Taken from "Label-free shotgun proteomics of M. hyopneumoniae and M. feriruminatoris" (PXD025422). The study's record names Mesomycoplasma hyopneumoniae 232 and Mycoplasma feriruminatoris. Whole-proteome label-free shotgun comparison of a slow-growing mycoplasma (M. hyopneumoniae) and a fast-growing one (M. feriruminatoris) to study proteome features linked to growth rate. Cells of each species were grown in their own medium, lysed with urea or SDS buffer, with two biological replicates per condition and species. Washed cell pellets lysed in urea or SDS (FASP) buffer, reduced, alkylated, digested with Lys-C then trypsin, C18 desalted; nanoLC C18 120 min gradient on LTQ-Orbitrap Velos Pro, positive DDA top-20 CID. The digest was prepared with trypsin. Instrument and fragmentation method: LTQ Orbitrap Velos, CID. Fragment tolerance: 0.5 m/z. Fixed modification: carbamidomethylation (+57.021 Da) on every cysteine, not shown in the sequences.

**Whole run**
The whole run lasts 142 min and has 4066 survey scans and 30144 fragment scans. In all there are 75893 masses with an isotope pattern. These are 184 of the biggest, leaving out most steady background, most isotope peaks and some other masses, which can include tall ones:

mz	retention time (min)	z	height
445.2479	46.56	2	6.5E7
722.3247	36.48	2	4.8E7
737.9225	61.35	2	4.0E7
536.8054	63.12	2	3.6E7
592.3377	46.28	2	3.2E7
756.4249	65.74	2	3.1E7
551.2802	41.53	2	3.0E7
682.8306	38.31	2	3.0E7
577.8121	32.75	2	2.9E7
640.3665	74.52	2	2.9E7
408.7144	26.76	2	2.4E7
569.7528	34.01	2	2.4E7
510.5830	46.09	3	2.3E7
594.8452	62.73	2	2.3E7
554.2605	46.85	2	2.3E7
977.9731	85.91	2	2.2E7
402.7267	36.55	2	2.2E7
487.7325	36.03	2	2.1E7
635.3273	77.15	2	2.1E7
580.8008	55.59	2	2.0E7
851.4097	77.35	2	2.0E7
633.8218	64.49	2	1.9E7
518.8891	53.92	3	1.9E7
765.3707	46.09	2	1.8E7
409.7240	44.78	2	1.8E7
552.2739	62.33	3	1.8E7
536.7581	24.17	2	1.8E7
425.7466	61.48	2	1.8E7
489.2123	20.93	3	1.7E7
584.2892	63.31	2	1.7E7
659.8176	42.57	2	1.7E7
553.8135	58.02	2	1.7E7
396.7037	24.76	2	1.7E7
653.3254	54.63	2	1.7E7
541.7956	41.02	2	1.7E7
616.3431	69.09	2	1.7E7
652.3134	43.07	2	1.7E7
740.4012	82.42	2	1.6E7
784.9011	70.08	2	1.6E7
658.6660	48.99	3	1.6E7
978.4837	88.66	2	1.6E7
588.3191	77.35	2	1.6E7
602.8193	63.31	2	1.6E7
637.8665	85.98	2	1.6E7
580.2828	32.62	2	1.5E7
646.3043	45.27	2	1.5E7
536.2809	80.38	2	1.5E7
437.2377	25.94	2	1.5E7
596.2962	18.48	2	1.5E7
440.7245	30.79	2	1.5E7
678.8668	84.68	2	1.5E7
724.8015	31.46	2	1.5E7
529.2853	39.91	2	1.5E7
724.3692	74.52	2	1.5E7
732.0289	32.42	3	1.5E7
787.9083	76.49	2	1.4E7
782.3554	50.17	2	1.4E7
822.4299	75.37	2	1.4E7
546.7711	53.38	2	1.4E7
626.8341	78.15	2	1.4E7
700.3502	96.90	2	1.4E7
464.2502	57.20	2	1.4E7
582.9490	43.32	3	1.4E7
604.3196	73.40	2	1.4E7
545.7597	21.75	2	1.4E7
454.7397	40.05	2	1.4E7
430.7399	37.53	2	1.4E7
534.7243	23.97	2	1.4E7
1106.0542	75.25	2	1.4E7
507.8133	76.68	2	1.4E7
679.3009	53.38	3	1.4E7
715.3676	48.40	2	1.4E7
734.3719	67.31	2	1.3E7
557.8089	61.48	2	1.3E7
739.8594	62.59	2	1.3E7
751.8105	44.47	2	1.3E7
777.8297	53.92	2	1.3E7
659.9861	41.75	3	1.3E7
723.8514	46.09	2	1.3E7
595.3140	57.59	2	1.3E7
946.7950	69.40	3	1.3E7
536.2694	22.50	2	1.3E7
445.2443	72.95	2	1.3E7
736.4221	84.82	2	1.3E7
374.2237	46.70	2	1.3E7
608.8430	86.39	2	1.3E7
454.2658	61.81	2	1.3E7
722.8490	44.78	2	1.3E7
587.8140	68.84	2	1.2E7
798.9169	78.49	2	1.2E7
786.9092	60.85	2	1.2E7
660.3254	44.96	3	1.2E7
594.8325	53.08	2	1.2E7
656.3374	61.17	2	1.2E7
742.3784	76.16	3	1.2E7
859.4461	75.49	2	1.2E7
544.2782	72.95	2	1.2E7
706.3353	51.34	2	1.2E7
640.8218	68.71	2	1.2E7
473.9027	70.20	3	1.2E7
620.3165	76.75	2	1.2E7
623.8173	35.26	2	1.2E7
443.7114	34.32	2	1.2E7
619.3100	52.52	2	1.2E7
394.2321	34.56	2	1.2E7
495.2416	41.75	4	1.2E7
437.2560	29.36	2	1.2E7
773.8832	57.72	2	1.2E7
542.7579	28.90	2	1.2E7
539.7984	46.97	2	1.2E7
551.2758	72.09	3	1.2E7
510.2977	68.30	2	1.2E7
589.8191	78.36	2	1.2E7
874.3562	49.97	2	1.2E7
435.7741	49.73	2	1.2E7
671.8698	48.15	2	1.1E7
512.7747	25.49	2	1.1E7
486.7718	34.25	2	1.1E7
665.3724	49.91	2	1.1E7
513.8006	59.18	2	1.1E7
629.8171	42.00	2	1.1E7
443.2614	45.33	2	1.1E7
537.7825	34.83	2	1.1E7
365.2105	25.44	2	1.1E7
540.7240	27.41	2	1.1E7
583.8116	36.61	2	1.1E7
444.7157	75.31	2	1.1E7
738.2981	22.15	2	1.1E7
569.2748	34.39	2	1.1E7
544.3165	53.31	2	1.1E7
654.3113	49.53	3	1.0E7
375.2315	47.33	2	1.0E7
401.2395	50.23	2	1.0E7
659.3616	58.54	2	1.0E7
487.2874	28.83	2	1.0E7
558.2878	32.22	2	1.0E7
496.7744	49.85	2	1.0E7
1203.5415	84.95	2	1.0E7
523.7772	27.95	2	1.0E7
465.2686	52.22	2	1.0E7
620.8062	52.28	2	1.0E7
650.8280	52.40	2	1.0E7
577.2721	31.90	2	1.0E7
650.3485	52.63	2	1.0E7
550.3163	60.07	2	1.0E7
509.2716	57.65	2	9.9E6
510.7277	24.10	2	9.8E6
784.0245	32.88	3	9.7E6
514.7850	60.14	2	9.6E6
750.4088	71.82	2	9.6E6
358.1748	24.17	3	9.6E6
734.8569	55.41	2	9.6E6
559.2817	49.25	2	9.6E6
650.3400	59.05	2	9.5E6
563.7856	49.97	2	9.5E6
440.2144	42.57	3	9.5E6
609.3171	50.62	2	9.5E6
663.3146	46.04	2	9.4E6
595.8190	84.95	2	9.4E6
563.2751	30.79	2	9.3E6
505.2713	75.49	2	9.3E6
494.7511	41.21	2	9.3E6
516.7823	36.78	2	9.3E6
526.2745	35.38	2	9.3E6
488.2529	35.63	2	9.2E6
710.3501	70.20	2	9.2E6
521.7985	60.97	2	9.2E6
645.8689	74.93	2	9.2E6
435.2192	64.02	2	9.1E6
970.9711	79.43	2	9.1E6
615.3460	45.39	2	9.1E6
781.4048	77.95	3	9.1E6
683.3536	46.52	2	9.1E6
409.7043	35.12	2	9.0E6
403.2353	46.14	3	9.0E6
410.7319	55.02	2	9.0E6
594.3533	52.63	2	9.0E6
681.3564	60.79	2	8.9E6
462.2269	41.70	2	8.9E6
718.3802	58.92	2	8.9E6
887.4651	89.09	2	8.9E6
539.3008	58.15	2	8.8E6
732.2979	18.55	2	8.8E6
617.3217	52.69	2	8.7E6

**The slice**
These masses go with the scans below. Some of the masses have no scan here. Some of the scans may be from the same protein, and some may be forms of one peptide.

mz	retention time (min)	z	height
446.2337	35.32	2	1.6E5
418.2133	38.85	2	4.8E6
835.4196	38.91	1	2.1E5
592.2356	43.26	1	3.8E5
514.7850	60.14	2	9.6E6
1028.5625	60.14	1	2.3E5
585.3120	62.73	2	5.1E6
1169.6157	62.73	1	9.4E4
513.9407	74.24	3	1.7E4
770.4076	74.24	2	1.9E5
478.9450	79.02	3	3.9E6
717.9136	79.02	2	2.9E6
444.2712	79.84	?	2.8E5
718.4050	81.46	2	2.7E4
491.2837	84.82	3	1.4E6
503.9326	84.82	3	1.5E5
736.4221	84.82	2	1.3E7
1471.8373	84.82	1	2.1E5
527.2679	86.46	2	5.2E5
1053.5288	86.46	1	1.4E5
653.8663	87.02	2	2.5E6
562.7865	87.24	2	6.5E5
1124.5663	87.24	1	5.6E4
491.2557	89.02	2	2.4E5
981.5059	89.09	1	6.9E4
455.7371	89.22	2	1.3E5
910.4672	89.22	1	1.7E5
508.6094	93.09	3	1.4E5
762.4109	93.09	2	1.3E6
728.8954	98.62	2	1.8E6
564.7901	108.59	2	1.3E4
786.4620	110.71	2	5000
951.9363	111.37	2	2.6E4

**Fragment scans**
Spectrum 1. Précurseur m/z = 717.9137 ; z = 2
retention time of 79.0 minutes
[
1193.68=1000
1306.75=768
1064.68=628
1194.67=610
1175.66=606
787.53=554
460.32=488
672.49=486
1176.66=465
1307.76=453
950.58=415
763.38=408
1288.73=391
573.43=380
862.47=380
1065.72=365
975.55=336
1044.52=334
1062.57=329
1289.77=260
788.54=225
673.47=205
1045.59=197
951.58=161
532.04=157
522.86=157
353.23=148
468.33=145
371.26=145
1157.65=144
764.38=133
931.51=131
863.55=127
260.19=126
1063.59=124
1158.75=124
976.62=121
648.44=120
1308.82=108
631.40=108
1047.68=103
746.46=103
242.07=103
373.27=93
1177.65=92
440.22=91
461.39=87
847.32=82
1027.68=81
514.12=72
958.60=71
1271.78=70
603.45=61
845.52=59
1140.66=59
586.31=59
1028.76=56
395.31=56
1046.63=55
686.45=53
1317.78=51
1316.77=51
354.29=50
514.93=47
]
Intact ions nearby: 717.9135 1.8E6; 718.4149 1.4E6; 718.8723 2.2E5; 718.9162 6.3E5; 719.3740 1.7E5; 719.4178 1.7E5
ID: KLENYDVISLIK
Match probability: 99%
Protein: Adenine phosphoribosyltransferase (apt, Q601D6, Mesomycoplasma hyopneumoniae)
Ion assignments: 242.07 b2; 260.19 y2; 353.23 b3-18; 371.26 b3; 373.27 y3; 460.32 y4; 461.39 y4 M+1; 468.33 b4-17; 532.04 b9^2+; 573.43 y5; 631.40 b5-17; 648.44 b5; 672.49 y6; 673.47 y6 M+1; 746.46 b6-17; 763.38 b6; 764.38 b6 M+1; 787.53 y7; 788.54 y7 M+1; 845.52 b7-17; 862.47 b7; 863.55 b7 M+1; 950.58 y8; 951.58 y8 M+1; 958.60 b8-17; 975.55 b8; 976.62 b8 M+1; 1044.52 b9-18; 1047.68 y9-17; 1062.57 b9; 1063.59 b9 M+1; 1064.68 y9; 1065.72 y9 M+1; 1157.65 b10-18; 1158.75 b10-18 M+1; 1175.66 b10; 1176.66 b10 M+1; 1193.68 y10; 1194.67 y10 M+1; 1271.78 b11-17; 1288.73 b11; 1306.75 y11; 1307.76 y11 M+1

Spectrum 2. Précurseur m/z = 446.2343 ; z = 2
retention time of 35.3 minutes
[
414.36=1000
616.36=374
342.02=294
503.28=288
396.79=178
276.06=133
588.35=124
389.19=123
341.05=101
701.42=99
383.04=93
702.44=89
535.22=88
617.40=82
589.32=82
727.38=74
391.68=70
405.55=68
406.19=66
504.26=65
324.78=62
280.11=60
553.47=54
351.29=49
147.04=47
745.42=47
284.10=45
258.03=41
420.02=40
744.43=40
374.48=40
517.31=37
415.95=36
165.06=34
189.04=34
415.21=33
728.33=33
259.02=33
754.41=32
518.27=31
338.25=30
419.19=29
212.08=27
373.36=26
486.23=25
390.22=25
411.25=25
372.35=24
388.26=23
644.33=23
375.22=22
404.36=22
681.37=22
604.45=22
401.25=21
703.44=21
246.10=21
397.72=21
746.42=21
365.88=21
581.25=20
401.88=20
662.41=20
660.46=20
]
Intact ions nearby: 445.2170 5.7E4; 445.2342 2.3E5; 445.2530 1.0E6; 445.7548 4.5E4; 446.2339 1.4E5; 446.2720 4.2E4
ID: M[+15.9949]QINLEK
Match probability: 99%
Protein: Adenine phosphoribosyltransferase (apt, Q601D6, Mesomycoplasma hyopneumoniae)
Ion assignments: 147.04 y1; 276.06 b2 or y2; 389.19 b3 or y3; 503.28 y4; 504.26 y4 M+1; 588.35 a5; 616.36 y5; 617.40 y5 M+1; 744.43 y6; 745.42 b6; 746.42 b6 M+1

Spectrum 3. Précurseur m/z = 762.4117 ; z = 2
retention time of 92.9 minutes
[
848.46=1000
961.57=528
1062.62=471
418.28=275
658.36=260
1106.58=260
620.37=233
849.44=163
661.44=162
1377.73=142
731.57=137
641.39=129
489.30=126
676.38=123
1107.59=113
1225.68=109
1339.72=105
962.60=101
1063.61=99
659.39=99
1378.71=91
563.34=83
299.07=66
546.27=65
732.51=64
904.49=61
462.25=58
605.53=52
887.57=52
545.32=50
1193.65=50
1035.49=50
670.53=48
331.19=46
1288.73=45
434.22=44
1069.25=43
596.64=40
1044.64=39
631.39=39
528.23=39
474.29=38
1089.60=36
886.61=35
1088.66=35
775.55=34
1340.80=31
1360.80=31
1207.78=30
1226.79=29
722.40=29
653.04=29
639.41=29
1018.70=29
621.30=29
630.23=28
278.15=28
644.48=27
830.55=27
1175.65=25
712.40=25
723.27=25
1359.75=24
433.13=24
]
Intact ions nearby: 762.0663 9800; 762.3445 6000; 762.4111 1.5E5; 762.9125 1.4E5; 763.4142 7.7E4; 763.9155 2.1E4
ID: ALNYTIVEMASLAK
Match probability: 99%
Protein: Adenine phosphoribosyltransferase (apt, Q601D6, Mesomycoplasma hyopneumoniae)
Ion assignments: 299.07 b3; 331.19 y3; 418.28 y4; 434.22 a4; 462.25 b4; 489.30 y5; 545.32 b5-18; 546.27 b5-17; 563.34 b5; 620.37 y6; 621.30 y6 M+1; 658.36 b6-18; 661.44 y12-18^2+; 670.53 y12^2+; 676.38 b6; 775.55 b7; 830.55 y8-18; 848.46 y8; 849.44 y8 M+1; 886.61 b8-18; 887.57 b8-17; 904.49 b8; 961.57 y9; 962.60 y9 M+1; 1035.49 b9; 1044.64 y10-18; 1062.62 y10; 1063.61 y10 M+1; 1088.66 b10-18; 1089.60 b10-17; 1106.58 b10; 1107.59 b10 M+1; 1175.65 b11-18; 1193.65 b11; 1225.68 y11; 1226.79 y11 M+1; 1288.73 b12-18; 1339.72 y12; 1340.80 y12 M+1; 1359.75 b13-18; 1360.80 b13-17; 1377.73 b13; 1378.71 b13 M+1

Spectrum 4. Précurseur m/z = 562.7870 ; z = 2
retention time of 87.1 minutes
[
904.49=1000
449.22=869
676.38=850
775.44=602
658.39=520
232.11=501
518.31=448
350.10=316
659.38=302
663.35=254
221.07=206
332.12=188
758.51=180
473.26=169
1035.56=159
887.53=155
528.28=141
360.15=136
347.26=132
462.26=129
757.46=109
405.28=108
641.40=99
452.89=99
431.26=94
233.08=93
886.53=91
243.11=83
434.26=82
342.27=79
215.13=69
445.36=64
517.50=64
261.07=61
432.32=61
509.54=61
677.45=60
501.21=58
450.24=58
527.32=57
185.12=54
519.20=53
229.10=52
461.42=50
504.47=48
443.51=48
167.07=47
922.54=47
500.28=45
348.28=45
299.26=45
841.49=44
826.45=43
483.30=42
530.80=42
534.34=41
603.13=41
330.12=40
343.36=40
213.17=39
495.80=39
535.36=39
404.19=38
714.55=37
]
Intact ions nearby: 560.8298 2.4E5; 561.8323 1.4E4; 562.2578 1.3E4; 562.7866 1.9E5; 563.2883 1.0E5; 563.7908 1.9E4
Against scan 3, the neutral mass is about 399.25 Da lighter. Recurring here: scan 3's b3, b4, b6, b7, b8 and b9. Shifted by that mass: that scan's y6 to 221.07 (y2 here), y8 to 449.22 (y4 here), y10 to 663.35 (y6 here), y11 to 826.45 (y7 here).
ID: ALNYTIVEMA
Match probability: 99%
Protein: Adenine phosphoribosyltransferase (apt, Q601D6, Mesomycoplasma hyopneumoniae)
Ion assignments: 167.07 b2-18; 185.12 b2; 221.07 y2; 299.26 b3; 332.12 y3-18; 350.10 y3; 431.26 y4-18; 434.26 a4; 445.36 b4-17; 449.22 y4; 450.24 y4 M+1; 462.26 b4; 658.39 b6-18; 663.35 y6; 676.38 b6; 677.45 b6 M+1; 757.46 b7-18; 758.51 b7-17; 775.44 b7; 826.45 y7; 886.53 b8-18; 887.53 b8-17; 904.49 b8; 922.54 y8-18; 1035.56 b9

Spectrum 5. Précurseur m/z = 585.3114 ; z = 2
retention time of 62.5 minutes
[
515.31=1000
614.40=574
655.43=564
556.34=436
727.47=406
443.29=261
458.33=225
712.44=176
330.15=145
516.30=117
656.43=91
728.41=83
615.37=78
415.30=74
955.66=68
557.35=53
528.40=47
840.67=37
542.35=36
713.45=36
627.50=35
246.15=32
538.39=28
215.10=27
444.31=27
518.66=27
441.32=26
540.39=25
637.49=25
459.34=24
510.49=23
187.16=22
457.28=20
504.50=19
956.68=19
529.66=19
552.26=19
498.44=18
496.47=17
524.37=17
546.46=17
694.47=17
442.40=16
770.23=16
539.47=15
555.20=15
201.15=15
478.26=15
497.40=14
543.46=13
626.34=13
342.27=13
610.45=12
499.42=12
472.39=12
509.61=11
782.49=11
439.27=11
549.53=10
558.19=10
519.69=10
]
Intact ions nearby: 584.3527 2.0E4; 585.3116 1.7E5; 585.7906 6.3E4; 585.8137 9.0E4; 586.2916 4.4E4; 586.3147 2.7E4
ID: DVDIIVGPDAR
Match probability: 99%
Protein: Adenine phosphoribosyltransferase (apt, Q601D6, Mesomycoplasma hyopneumoniae)
Ion assignments: 187.16 a2; 215.10 b2; 246.15 y2; 330.15 b3; 415.30 a4; 441.32 y4-17; 443.29 b4; 444.31 b4 M+1; 458.33 y4; 459.34 y4 M+1; 515.31 y5; 516.30 y5 M+1; 538.39 b5-18; 556.34 b5; 557.35 b5 M+1; 614.40 y6; 615.37 y6 M+1; 627.50 a6; 637.49 b6-18; 655.43 b6; 656.43 b6 M+1; 712.44 b7; 713.45 b7 M+1; 727.47 y7; 728.41 y7 M+1; 840.67 y8; 955.66 y9; 956.68 y9 M+1

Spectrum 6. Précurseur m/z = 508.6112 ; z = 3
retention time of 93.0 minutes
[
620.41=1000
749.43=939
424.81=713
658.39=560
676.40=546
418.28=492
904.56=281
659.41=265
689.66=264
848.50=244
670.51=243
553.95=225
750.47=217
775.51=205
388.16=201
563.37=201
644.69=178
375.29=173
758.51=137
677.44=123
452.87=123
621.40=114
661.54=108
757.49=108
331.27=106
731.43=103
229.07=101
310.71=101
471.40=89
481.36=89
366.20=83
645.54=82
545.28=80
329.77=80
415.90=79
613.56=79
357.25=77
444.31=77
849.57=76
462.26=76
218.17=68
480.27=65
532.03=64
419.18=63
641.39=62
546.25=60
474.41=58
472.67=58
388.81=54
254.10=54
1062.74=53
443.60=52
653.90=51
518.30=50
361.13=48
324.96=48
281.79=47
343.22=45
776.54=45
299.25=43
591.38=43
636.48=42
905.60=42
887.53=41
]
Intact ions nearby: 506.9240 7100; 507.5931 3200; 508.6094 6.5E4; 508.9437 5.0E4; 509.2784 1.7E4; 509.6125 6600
The same neutral mass as scan 3, at another charge and at about the same time. The peaks in common include that scan's b7, b8, y3, y4, y6, y8, y10 and y12^2+.
ID: ALNYTIVEMASLAK
Match probability: 99%
Protein: Adenine phosphoribosyltransferase (apt, Q601D6, Mesomycoplasma hyopneumoniae)
Ion assignments: 218.17 y2; 299.25 b3; 310.71 y6^2+; 331.27 y3; 366.20 y7-18^2+; 375.29 y7^2+; 388.16 b7^2+; 418.28 y4; 419.18 y4 M+1; 424.81 y8^2+; 452.87 b8^2+; 462.26 b4; 471.40 y5-18; 481.36 y9^2+; 518.30 b9^2+; 532.03 y10^2+; 553.95 b10^2+; 563.37 b5; 613.56 y11^2+; 620.41 y6; 621.40 y6 M+1; 653.90 b12^2+; 658.39 b6-18; 661.54 y12-18^2+; 670.51 y12^2+; 676.40 b6; 677.44 b6 M+1; 689.66 b13^2+; 731.43 y7-18; 749.43 y7; 750.47 y7 M+1; 757.49 b7-18; 775.51 b7; 776.54 b7 M+1; 848.50 y8; 849.57 y8 M+1; 887.53 b8-17; 904.56 b8; 905.60 b8 M+1; 1062.74 y10

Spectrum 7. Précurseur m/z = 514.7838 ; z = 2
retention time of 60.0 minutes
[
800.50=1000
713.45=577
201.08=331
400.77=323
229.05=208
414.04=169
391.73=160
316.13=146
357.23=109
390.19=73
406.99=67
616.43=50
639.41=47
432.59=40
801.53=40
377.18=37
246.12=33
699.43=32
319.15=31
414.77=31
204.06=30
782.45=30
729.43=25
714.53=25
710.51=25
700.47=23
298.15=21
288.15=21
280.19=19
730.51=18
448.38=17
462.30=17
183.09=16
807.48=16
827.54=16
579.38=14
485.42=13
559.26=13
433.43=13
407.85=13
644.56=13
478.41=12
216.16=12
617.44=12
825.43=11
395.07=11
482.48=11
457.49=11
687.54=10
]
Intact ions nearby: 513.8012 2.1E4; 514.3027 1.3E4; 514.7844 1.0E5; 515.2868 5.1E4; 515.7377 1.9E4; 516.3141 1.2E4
ID: DISPLLADGK
Match probability: 99%
Protein: Adenine phosphoribosyltransferase (apt, Q601D6, Mesomycoplasma hyopneumoniae)
Ion assignments: 201.08 a2; 204.06 y2; 229.05 b2; 288.15 a3; 298.15 b3-18; 316.13 b3; 319.15 y3; 357.23 y7^2+; 390.19 y4; 391.73 y8-18^2+; 400.77 y8^2+; 616.43 y6; 617.44 y6 M+1; 639.41 b6; 710.51 b7; 713.45 y7; 714.53 y7 M+1; 782.45 y8-18; 800.50 y8; 801.53 y8 M+1

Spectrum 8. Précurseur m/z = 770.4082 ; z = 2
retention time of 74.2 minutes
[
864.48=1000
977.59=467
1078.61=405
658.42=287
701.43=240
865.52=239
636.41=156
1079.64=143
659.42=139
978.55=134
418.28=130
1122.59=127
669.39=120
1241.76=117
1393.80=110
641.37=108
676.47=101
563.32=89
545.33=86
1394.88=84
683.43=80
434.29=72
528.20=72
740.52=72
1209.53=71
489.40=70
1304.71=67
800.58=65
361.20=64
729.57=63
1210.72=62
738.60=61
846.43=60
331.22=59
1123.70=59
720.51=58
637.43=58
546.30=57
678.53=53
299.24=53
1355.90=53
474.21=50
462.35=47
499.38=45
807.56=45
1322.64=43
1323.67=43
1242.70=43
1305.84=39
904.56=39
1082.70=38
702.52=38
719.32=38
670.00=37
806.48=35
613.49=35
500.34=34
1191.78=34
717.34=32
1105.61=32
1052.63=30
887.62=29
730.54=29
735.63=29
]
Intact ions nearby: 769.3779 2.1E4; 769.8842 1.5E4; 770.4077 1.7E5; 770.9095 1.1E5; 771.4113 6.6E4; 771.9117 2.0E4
Relative to scan 6, the neutral mass is about 15.99 Da heavier. Shared peaks include scan 6's b3, b4, b5, b6, b8, y3 and y4. Shifted by that mass, divided by the ion's charge: scan 6's y6 to 636.41, y8 to 864.48, y10 to 1078.61, y12^2+ to 678.53.
ID: ALNYTIVEM[+15.9949]ASLAK
Match probability: 98%
Protein: Adenine phosphoribosyltransferase (apt, Q601D6, Mesomycoplasma hyopneumoniae)
Ion assignments: 299.24 b3; 331.22 y3; 418.28 y4; 434.29 a4; 462.35 b4; 545.33 b5-18; 563.32 b5; 636.41 y6; 637.43 y6 M+1; 658.42 b6-18; 669.39 y12-18^2+; 676.47 b6; 678.53 y12^2+; 846.43 y8-18; 864.48 y8; 865.52 y8 M+1; 887.62 b8-17; 904.56 b8; 977.59 y9; 978.55 y9 M+1; 1078.61 y10; 1079.64 y10 M+1; 1105.61 b10-17; 1122.59 b10; 1123.70 b10 M+1; 1209.53 b11; 1210.72 b11 M+1; 1241.76 y11; 1242.70 y11 M+1; 1304.71 b12-18; 1305.84 b12-18 M+1; 1322.64 b12; 1323.67 b12 M+1; 1393.80 b13; 1394.88 b13 M+1

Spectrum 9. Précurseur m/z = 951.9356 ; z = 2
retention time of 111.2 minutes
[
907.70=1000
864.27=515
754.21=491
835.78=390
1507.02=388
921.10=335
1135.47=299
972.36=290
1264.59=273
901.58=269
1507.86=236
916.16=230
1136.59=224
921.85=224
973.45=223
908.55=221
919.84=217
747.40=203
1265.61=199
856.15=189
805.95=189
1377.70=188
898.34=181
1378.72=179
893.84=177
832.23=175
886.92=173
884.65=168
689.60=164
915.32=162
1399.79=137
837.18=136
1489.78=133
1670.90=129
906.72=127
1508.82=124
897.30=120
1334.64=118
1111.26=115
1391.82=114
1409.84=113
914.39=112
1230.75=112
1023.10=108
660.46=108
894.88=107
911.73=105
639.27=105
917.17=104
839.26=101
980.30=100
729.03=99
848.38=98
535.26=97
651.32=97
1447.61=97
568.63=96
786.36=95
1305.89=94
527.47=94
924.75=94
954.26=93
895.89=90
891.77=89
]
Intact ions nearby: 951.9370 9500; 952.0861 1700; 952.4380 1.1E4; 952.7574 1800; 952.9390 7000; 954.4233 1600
ID: LPGEVEEFAYELEYGSA
Match probability: 90%
Protein: Adenine phosphoribosyltransferase (apt, Q601D6, Mesomycoplasma hyopneumoniae)
Ion assignments: 639.27 y6; 754.21 b7; 901.58 b8; 972.36 b9; 973.45 b9 M+1; 1135.47 b10; 1136.59 b10 M+1; 1264.59 b11; 1265.61 b11 M+1; 1377.70 b12; 1378.72 b12 M+1; 1507.02 y13 or b13

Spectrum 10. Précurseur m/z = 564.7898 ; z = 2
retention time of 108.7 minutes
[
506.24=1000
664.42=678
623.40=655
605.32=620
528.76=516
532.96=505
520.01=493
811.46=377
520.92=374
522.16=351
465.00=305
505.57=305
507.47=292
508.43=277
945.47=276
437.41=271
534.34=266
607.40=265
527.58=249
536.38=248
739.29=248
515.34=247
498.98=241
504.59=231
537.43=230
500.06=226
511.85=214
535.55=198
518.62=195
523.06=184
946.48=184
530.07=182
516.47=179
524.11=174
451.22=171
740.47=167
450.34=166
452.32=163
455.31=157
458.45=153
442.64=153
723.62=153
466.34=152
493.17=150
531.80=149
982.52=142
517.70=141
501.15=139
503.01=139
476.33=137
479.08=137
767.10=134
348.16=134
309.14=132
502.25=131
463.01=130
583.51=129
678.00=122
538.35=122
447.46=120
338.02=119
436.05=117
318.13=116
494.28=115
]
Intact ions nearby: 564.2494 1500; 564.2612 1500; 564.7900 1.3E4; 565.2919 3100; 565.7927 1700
ID: GFLFGTPTAAF
Match probability: 55%
Protein: Adenine phosphoribosyltransferase (apt, Q601D6, Mesomycoplasma hyopneumoniae), if the peptide is right
Ion assignments: 318.13 b3; 506.24 y5; 605.32 b6-18; 607.40 y6; 623.40 b6; 664.42 y7; 811.46 y8

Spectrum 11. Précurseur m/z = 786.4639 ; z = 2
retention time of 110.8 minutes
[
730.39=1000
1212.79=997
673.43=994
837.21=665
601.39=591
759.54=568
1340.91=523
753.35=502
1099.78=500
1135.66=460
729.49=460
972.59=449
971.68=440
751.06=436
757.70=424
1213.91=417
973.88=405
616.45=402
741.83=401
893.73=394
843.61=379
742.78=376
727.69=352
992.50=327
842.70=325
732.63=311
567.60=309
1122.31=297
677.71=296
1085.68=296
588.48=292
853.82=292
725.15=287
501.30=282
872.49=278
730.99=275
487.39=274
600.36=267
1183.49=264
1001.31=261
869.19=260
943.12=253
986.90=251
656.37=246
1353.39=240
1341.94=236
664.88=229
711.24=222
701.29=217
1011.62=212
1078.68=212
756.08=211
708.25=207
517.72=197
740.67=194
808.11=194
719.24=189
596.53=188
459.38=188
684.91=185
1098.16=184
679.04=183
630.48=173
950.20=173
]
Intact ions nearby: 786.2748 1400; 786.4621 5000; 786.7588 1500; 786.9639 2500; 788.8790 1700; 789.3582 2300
ID: IIFLIELEQLQGR
Match probability: 99%
Protein: Adenine phosphoribosyltransferase (apt, Q601D6, Mesomycoplasma hyopneumoniae)
Ion assignments: 459.38 a4; 487.39 b4; 601.39 y5; 673.43 y11^2+; 729.49 b6; 730.39 y6; 842.70 b7; 843.61 y7; 971.68 b8; 972.59 y8; 1085.68 y9; 1099.78 b9; 1212.79 b10; 1213.91 b10 M+1; 1340.91 b11; 1341.94 b11 M+1

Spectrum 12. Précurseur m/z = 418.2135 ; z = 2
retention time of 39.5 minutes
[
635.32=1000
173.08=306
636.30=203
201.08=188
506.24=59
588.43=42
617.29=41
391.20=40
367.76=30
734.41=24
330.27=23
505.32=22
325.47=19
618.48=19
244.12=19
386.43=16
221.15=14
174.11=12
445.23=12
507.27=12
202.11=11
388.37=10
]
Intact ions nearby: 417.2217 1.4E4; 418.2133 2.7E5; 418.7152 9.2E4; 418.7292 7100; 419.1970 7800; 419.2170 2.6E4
ID: TVEDFPK
Match probability: 99%
Protein: Adenine phosphoribosyltransferase (apt, Q601D6, Mesomycoplasma hyopneumoniae)
Ion assignments: 173.08 a2; 201.08 b2; 244.12 y2; 330.27 b3; 367.76 y6^2+; 391.20 y3; 445.23 b4; 506.24 y4; 507.27 y4 M+1; 617.29 y5-18; 618.48 y5-18 M+1; 635.32 y5; 636.30 y5 M+1; 734.41 y6

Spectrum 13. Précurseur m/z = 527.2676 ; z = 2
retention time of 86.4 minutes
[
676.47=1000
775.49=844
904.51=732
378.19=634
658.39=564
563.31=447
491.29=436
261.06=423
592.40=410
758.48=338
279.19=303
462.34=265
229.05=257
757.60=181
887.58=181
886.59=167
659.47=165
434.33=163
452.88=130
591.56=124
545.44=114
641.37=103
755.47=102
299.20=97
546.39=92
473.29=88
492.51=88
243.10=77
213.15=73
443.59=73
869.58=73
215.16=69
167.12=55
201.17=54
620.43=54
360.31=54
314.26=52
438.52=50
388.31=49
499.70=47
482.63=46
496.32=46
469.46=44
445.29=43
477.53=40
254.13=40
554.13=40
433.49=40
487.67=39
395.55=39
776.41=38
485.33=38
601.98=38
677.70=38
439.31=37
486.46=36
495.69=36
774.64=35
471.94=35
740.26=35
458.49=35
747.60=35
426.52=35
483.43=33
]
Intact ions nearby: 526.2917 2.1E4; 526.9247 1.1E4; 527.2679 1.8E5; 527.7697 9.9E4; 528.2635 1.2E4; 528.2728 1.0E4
Relative to scan 4, the neutral mass is about 71.04 Da lighter. Shared peaks include that scan's b3, b4, b6, b7 and b8. Moved by the same mass: scan 4's y3 to 279.19 (y2 here), y4 to 378.19 (y3 here), y6 to 592.40 (y5 here), y7 to 755.47 (y6 here).
ID: ALNYTIVEM
Match probability: 99%
Protein: Adenine phosphoribosyltransferase (apt, Q601D6, Mesomycoplasma hyopneumoniae)
Ion assignments: 167.12 b2-18; 279.19 y2; 299.20 b3; 360.31 y3-18; 378.19 y3; 434.33 a4; 445.29 b4-17; 462.34 b4; 473.29 y4-18; 491.29 y4; 545.44 b5-18; 563.31 b5; 592.40 y5; 658.39 b6-18; 659.47 b6-18 M+1; 676.47 b6; 755.47 y6; 757.60 b7-18; 758.48 b7-17; 775.49 b7; 776.41 b7 M+1; 869.58 y7; 886.59 b8-18; 887.58 b8-17; 904.51 b8

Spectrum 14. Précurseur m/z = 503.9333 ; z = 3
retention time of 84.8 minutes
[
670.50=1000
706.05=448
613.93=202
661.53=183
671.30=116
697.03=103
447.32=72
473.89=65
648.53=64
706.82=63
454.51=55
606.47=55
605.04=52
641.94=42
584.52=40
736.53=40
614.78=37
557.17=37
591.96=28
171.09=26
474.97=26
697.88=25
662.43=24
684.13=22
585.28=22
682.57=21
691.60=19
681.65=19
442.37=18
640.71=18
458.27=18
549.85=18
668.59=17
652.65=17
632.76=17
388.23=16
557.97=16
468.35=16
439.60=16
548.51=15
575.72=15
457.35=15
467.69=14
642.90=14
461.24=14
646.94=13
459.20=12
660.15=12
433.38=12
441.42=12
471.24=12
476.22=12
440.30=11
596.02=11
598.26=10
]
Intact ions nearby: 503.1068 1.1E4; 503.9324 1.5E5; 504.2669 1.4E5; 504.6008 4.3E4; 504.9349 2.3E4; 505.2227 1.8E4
ID: VAIIDDVLATGGTVK and a calcium ion in place of two protons (+37.947 Da), position not fixed by the fragments
Match probability: 40%
Protein: Adenine phosphoribosyltransferase (apt, Q601D6, Mesomycoplasma hyopneumoniae), if the peptide is right
Ion assignments: 171.09 b2; 557.17 y11^2+; 613.93 y12^2+; 661.53 y13-18^2+; 670.50 y13^2+; 682.57 b14^2+; 697.03 y14-18^2+; 706.05 y14^2+

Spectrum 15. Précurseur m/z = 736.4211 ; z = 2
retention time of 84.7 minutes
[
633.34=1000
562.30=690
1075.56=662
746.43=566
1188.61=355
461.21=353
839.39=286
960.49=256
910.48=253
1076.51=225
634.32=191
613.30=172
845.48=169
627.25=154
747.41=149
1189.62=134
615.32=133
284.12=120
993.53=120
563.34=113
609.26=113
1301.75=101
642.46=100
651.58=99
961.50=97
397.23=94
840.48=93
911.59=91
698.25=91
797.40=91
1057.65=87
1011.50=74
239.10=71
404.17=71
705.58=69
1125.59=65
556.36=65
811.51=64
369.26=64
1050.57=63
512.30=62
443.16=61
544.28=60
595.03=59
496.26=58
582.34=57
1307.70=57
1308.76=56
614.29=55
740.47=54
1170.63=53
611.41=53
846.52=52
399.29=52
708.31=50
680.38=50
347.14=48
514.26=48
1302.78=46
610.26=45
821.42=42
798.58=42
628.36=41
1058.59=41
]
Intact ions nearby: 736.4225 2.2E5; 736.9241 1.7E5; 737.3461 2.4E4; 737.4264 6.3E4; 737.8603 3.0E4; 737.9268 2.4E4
ID: VAIIDDVLATGGTVK
Match probability: 99%
Protein: Adenine phosphoribosyltransferase (apt, Q601D6, Mesomycoplasma hyopneumoniae)
Ion assignments: 284.12 b3; 347.14 y3; 369.26 a4; 397.23 b4; 404.17 y4; 443.16 y5-18; 461.21 y5; 512.30 b5; 544.28 y6-18; 562.30 y6; 563.34 y6 M+1; 595.03 y12^2+; 609.26 b6-18; 615.32 y7-18; 627.25 b6; 628.36 b6 M+1; 633.34 y7; 634.32 y7 M+1; 642.46 y13-18^2+; 651.58 y13^2+; 708.31 b7-18; 746.43 y8; 747.41 y8 M+1; 811.51 a8; 821.42 b8-18; 839.39 b8; 840.48 b8 M+1; 845.48 y9; 846.52 y9 M+1; 910.48 b9; 911.59 b9 M+1; 960.49 y10; 961.50 y10 M+1; 993.53 b10-18; 1011.50 b10; 1050.57 b11-18; 1075.56 y11; 1076.51 y11 M+1; 1125.59 b12; 1170.63 y12-18; 1188.61 y12; 1189.62 y12 M+1; 1301.75 y13; 1302.78 y13 M+1; 1307.70 b14-18; 1308.76 b14-18 M+1

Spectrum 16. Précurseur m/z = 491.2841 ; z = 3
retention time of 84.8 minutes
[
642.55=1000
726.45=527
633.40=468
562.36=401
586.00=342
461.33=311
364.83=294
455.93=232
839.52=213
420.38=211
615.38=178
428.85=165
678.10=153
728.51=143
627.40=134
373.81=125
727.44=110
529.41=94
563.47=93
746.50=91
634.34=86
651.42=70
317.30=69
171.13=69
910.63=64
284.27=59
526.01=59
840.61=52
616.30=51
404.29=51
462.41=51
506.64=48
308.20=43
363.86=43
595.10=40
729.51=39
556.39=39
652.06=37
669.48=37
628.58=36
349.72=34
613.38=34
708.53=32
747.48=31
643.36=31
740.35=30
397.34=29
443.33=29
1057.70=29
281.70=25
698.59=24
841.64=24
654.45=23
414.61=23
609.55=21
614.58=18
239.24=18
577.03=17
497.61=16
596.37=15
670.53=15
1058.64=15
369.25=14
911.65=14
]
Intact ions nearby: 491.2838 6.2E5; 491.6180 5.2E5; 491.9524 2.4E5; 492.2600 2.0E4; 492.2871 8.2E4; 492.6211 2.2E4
The same neutral mass as scan 15, at another charge and at about the same time. Recurring here: scan 15's b9, y4, y5, y6, y7, y8, y12^2+ and y13^2+.
ID: VAIIDDVLATGGTVK
Match probability: 99%
Protein: Adenine phosphoribosyltransferase (apt, Q601D6, Mesomycoplasma hyopneumoniae)
Ion assignments: 171.13 b2; 281.70 y6^2+; 284.27 b3; 317.30 y7^2+; 363.86 b7^2+; 364.83 y8-18^2+; 373.81 y8^2+; 397.34 b4; 404.29 y4; 420.38 b8^2+; 443.33 y5-18; 455.93 b9^2+; 461.33 y5; 462.41 y5 M+1; 529.41 y11-18^2+; 562.36 y6; 586.00 y12-18^2+; 595.10 y12^2+; 615.38 y7-18; 616.30 y7-18 M+1; 627.40 b6; 628.58 b6 M+1; 633.40 y7; 634.34 y7 M+1; 642.55 y13-18^2+; 651.42 y13^2+; 654.45 b14-18^2+; 678.10 y14-18^2+; 708.53 b7-18; 726.45 b7; 727.44 b7 M+1; 728.51 y8-18; 746.50 y8; 747.48 y8 M+1; 839.52 b8; 840.61 b8 M+1; 910.63 b9; 911.65 b9 M+1

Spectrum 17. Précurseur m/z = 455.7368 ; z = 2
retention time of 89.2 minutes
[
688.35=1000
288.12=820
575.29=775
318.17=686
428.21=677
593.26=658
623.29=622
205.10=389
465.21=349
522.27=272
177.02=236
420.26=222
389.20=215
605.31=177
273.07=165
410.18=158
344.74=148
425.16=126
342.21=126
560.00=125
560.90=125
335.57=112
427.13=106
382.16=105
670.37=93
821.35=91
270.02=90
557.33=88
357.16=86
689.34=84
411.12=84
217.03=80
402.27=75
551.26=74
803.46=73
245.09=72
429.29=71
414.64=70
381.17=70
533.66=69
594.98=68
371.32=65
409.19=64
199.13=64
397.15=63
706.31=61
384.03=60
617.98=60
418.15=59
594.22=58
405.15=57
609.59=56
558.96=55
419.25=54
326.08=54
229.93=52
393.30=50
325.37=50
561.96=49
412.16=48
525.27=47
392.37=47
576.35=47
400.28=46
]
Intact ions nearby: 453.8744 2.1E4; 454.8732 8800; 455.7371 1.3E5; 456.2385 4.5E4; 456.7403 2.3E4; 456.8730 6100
ID: GFLFGTPTA
Match probability: 99%
Protein: Adenine phosphoribosyltransferase (apt, Q601D6, Mesomycoplasma hyopneumoniae)
Ion assignments: 177.02 a2; 205.10 b2; 288.12 y3; 318.17 b3; 389.20 y4; 465.21 b4; 522.27 b5; 593.26 y6; 594.22 y6 M+1; 605.31 b6-18; 623.29 b6; 706.31 y7; 803.46 b8-18; 821.35 b8

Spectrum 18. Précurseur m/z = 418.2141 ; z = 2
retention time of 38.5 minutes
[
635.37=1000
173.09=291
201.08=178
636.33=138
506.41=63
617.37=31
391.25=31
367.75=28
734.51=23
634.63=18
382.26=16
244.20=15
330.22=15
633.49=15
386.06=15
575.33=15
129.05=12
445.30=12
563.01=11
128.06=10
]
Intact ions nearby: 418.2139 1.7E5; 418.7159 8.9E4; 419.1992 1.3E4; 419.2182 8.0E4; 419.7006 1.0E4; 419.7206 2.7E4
Same precursor as scan 12. The peaks in common include scan 12's b2, b3, y2, y3, y4, y5, y6 and y6^2+.
ID: TVEDFPK
Match probability: 99%
Protein: Adenine phosphoribosyltransferase (apt, Q601D6, Mesomycoplasma hyopneumoniae)
Ion assignments: 173.09 a2; 201.08 b2; 244.20 y2; 330.22 b3; 367.75 y6^2+; 391.25 y3; 506.41 y4; 617.37 y5-18; 635.37 y5; 636.33 y5 M+1; 734.51 y6

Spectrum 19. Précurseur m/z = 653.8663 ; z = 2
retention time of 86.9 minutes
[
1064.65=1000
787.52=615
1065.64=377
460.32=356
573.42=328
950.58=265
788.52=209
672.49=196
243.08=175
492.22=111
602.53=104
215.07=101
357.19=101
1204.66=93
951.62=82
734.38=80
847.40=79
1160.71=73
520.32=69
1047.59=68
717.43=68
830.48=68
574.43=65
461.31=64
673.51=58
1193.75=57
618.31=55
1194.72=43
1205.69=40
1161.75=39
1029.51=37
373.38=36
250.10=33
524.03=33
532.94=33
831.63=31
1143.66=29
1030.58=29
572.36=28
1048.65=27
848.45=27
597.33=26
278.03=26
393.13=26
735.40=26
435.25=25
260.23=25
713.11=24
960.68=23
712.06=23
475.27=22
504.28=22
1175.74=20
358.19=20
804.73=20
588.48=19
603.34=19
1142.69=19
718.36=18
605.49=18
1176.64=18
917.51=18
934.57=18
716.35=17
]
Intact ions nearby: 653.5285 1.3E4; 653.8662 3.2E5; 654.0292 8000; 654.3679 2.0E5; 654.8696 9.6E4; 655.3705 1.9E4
Compared with scan 1, this peptide measures about 128.09 Da lighter. The peaks in common include that scan's y3, y4, y5, y6, y7, y8, y9 and y10. Moved by the same mass: that scan's b3 to 243.08 (b2 here), b5 to 520.32 (b4 here), b7 to 734.38 (b6 here), b8 to 847.40 (b7 here), b9 to 934.57 (b8 here).
ID: LENYDVISLIK
Match probability: 99%
Protein: Adenine phosphoribosyltransferase (apt, Q601D6, Mesomycoplasma hyopneumoniae)
Ion assignments: 215.07 a2; 243.08 b2; 260.23 y2; 357.19 b3; 358.19 b3 M+1; 373.38 y3; 460.32 y4; 461.31 y4 M+1; 492.22 a4; 520.32 b4; 532.94 y9^2+; 573.42 y5; 574.43 y5 M+1; 597.33 y10^2+; 618.31 b5-17; 672.49 y6; 673.51 y6 M+1; 716.35 b6-18; 717.43 b6-17; 718.36 b6-17 M+1; 734.38 b6; 735.40 b6 M+1; 787.52 y7; 788.52 y7 M+1; 830.48 b7-17; 831.63 b7-17 M+1; 847.40 b7; 848.45 b7 M+1; 934.57 b8; 950.58 y8; 951.62 y8 M+1; 1029.51 b9-18; 1064.65 y9; 1065.64 y9 M+1; 1142.69 b10-18; 1143.66 b10-17; 1160.71 b10; 1161.75 b10 M+1; 1175.74 y10-18; 1193.75 y10; 1194.72 y10 M+1

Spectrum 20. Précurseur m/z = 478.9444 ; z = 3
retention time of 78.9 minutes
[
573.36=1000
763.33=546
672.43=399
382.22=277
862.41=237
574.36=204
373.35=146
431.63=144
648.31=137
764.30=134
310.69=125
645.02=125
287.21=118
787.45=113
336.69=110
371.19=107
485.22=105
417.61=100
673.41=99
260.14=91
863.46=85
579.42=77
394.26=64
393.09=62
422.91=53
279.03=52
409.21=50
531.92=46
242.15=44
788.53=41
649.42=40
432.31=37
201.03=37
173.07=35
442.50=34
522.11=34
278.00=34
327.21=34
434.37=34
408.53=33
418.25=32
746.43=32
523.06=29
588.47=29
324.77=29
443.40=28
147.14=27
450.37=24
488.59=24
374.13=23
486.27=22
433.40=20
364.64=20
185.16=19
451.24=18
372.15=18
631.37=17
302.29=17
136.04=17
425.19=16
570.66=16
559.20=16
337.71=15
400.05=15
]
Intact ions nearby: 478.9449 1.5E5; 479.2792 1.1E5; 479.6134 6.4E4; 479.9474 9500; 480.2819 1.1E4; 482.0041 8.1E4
Same neutral mass as scan 1, at another charge and at about the same time. Shared peaks include scan 1's b5, b6, b7, b9^2+, y2, y5, y6 and y7.
ID: KLENYDVISLIK
Match probability: 99%
Protein: Adenine phosphoribosyltransferase (apt, Q601D6, Mesomycoplasma hyopneumoniae)
Ion assignments: 136.04 immonium Y; 147.14 y1; 260.14 y2; 287.21 y5^2+; 324.77 b5^2+; 336.69 y6^2+; 371.19 b3; 372.15 b3 M+1; 373.35 y3 or b6-18^2+; 382.22 b6^2+; 394.26 y7^2+; 431.63 b7^2+; 485.22 b4; 486.27 b4 M+1; 531.92 b9^2+; 573.36 y5; 574.36 y5 M+1; 645.02 b11^2+ or y11-18^2+; 648.31 b5; 649.42 b5 M+1; 672.43 y6; 673.41 y6 M+1; 763.33 b6; 764.30 b6 M+1; 787.45 y7; 788.53 y7 M+1; 862.41 b7; 863.46 b7 M+1

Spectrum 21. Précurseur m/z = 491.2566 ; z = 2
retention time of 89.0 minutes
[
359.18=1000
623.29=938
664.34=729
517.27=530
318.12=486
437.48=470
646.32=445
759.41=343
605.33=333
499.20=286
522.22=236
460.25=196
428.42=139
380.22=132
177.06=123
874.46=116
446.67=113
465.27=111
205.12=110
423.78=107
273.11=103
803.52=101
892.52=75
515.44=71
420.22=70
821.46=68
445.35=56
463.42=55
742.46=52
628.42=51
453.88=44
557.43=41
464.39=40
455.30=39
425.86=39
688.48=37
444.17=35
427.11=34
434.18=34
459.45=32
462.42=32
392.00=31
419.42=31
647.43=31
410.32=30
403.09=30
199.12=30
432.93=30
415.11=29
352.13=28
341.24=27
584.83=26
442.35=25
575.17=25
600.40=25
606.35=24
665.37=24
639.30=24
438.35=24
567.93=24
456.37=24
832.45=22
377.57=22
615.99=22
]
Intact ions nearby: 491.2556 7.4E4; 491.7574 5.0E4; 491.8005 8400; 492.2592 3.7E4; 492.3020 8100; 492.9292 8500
Relative to scan 17, this peptide measures about 71.04 Da heavier. Shared peaks include scan 17's b2, b3, b4, b5, b6 and b8. Moved by the same mass: scan 17's y3 to 359.18 (y4 here), y4 to 460.25 (y5 here), y6 to 664.34 (y7 here).
ID: GFLFGTPTAA
Match probability: 99%
Protein: Adenine phosphoribosyltransferase (apt, Q601D6, Mesomycoplasma hyopneumoniae)
Ion assignments: 177.06 a2; 205.12 b2; 318.12 b3; 341.24 y4-18; 359.18 y4; 460.25 y5; 465.27 b4; 499.20 y6-18; 517.27 y6; 522.22 b5; 605.33 b6-18; 606.35 b6-18 M+1; 623.29 b6; 664.34 y7; 665.37 y7 M+1; 803.52 b8-18; 821.46 b8; 874.46 b9-18; 892.52 b9

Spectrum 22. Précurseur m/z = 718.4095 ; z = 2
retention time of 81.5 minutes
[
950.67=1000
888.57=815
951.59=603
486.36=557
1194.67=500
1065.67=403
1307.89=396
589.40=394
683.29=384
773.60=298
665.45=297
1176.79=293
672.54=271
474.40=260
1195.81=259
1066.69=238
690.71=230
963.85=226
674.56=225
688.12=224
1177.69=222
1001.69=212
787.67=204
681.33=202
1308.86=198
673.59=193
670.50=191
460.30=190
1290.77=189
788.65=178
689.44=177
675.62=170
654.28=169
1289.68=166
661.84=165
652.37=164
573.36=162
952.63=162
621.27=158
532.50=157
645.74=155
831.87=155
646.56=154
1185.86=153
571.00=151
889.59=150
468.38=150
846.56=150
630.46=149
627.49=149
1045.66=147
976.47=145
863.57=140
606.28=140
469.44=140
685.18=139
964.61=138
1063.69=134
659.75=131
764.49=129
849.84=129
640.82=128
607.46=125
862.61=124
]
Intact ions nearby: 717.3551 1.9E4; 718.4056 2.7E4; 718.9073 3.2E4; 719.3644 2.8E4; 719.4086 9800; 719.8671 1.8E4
Against scan 1, this peptide measures about 0.99 Da heavier. Shared peaks include that scan's y4, y5, y6, y7 and y8.
ID: KLEN[+0.9840]YDVISLIK
Match probability: 98%
Protein: Adenine phosphoribosyltransferase (apt, Q601D6, Mesomycoplasma hyopneumoniae)
Ion assignments: 460.30 y4; 468.38 b4-18; 486.36 b4; 573.36 y5; 672.54 y6; 764.49 b6; 787.67 y7; 863.57 b7; 950.67 y8; 951.59 y8 M+1; 1045.66 b9-18; 1063.69 b9; 1065.67 y9; 1066.69 y9 M+1; 1176.79 b10; 1194.67 y10; 1195.81 y10 M+1; 1290.77 y11-17; 1307.89 y11; 1308.86 y11 M+1

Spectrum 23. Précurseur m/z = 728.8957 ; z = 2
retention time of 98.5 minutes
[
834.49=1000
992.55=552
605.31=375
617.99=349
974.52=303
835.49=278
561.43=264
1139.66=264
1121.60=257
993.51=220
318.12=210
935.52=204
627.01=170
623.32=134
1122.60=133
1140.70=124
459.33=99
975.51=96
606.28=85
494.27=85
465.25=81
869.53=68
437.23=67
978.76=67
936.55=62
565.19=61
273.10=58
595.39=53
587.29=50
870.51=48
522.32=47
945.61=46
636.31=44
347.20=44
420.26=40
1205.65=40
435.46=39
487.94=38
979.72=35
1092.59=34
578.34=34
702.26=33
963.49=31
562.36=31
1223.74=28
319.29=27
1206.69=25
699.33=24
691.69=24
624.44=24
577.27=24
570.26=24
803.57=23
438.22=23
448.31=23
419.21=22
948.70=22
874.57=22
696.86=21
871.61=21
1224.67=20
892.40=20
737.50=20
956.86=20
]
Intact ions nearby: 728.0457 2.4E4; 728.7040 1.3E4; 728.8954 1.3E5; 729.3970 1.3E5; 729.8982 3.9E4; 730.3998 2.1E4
Relative to scan 21, this peptide measures about 475.28 Da heavier. Recurring here: scan 21's b3, b4, b5, b6 and b9. Moved by the same mass: scan 21's y4 to 834.49 (y8 here), y5 to 935.52 (y9 here), y6 to 992.55 (y10 here), y7 to 1139.66 (y11 here).
ID: GFLFGTPTAAFLSK
Match probability: 99%
Protein: Adenine phosphoribosyltransferase (apt, Q601D6, Mesomycoplasma hyopneumoniae)
Ion assignments: 318.12 b3; 347.20 y3; 437.23 a4; 459.33 y9-18^2+; 465.25 b4; 494.27 y4; 522.32 b5; 561.43 y11-18^2+; 565.19 y5; 570.26 y11^2+; 595.39 a6; 605.31 b6-18; 606.28 b6-18 M+1; 617.99 y12-18^2+; 623.32 b6; 624.44 b6 M+1; 627.01 y12^2+; 636.31 y6; 737.50 y7; 834.49 y8; 835.49 y8 M+1; 874.57 b9-18; 892.40 b9; 935.52 y9; 936.55 y9 M+1; 945.61 b10-18; 963.49 b10; 974.52 y10-18; 992.55 y10; 993.51 y10 M+1; 1092.59 b11-18; 1121.60 y11-18; 1139.66 y11; 1140.70 y11 M+1; 1205.65 b12-18; 1206.69 b12-18 M+1; 1223.74 b12; 1224.67 b12 M+1

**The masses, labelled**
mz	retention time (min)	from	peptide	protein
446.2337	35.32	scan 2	M[+15.9949]QINLEK	apt
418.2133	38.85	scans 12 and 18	TVEDFPK	apt
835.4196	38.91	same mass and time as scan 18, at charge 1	TVEDFPK	apt
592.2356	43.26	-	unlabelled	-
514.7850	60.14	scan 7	DISPLLADGK	apt
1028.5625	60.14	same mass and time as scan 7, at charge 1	DISPLLADGK	apt
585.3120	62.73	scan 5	DVDIIVGPDAR	apt
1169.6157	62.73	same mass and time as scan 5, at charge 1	DVDIIVGPDAR	apt
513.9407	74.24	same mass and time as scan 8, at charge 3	ALNYTIVEM[+15.9949]ASLAK	apt
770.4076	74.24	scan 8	ALNYTIVEM[+15.9949]ASLAK	apt
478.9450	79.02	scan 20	KLENYDVISLIK	apt
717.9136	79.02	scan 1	KLENYDVISLIK	apt
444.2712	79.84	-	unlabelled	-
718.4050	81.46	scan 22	KLEN[+0.9840]YDVISLIK	apt
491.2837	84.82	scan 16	VAIIDDVLATGGTVK	apt
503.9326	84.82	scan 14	VAIIDDVLATGGTVK with a calcium ion in place of two protons (+37.947 Da) (unlocalised) (only a guess)	apt, if the peptide is right
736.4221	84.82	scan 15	VAIIDDVLATGGTVK	apt
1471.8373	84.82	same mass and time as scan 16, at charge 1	VAIIDDVLATGGTVK	apt
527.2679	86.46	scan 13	ALNYTIVEM	apt
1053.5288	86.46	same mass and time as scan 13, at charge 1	ALNYTIVEM	apt
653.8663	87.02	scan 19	LENYDVISLIK	apt
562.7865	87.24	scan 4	ALNYTIVEMA	apt
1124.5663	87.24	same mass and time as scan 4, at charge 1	ALNYTIVEMA	apt
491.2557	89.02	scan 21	GFLFGTPTAA	apt
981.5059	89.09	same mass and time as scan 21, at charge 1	GFLFGTPTAA	apt
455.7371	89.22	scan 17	GFLFGTPTA	apt
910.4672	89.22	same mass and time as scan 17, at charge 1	GFLFGTPTA	apt
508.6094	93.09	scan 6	ALNYTIVEMASLAK	apt
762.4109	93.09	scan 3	ALNYTIVEMASLAK	apt
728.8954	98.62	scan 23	GFLFGTPTAAFLSK	apt
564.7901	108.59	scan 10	GFLFGTPTAAF (uncertain)	apt, if the peptide is right
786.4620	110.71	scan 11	IIFLIELEQLQGR	apt
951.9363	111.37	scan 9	LPGEVEEFAYELEYGSA	apt

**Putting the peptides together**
- Scans 1, 2, 3, 4, 5, 6, 7, 8, 9, 11, 12, 13, 15, 16, 17, 18, 19, 20, 21, 22 and 23: 15 peptides of Adenine phosphoribosyltransferase (apt, Q601D6, Mesomycoplasma hyopneumoniae). These scans cover residues 1-7, 11-17, 24-72, 83-99, 114-128, 144-156 and 158-169 of its 171 residues. Scans 10 and 14 may belong here too.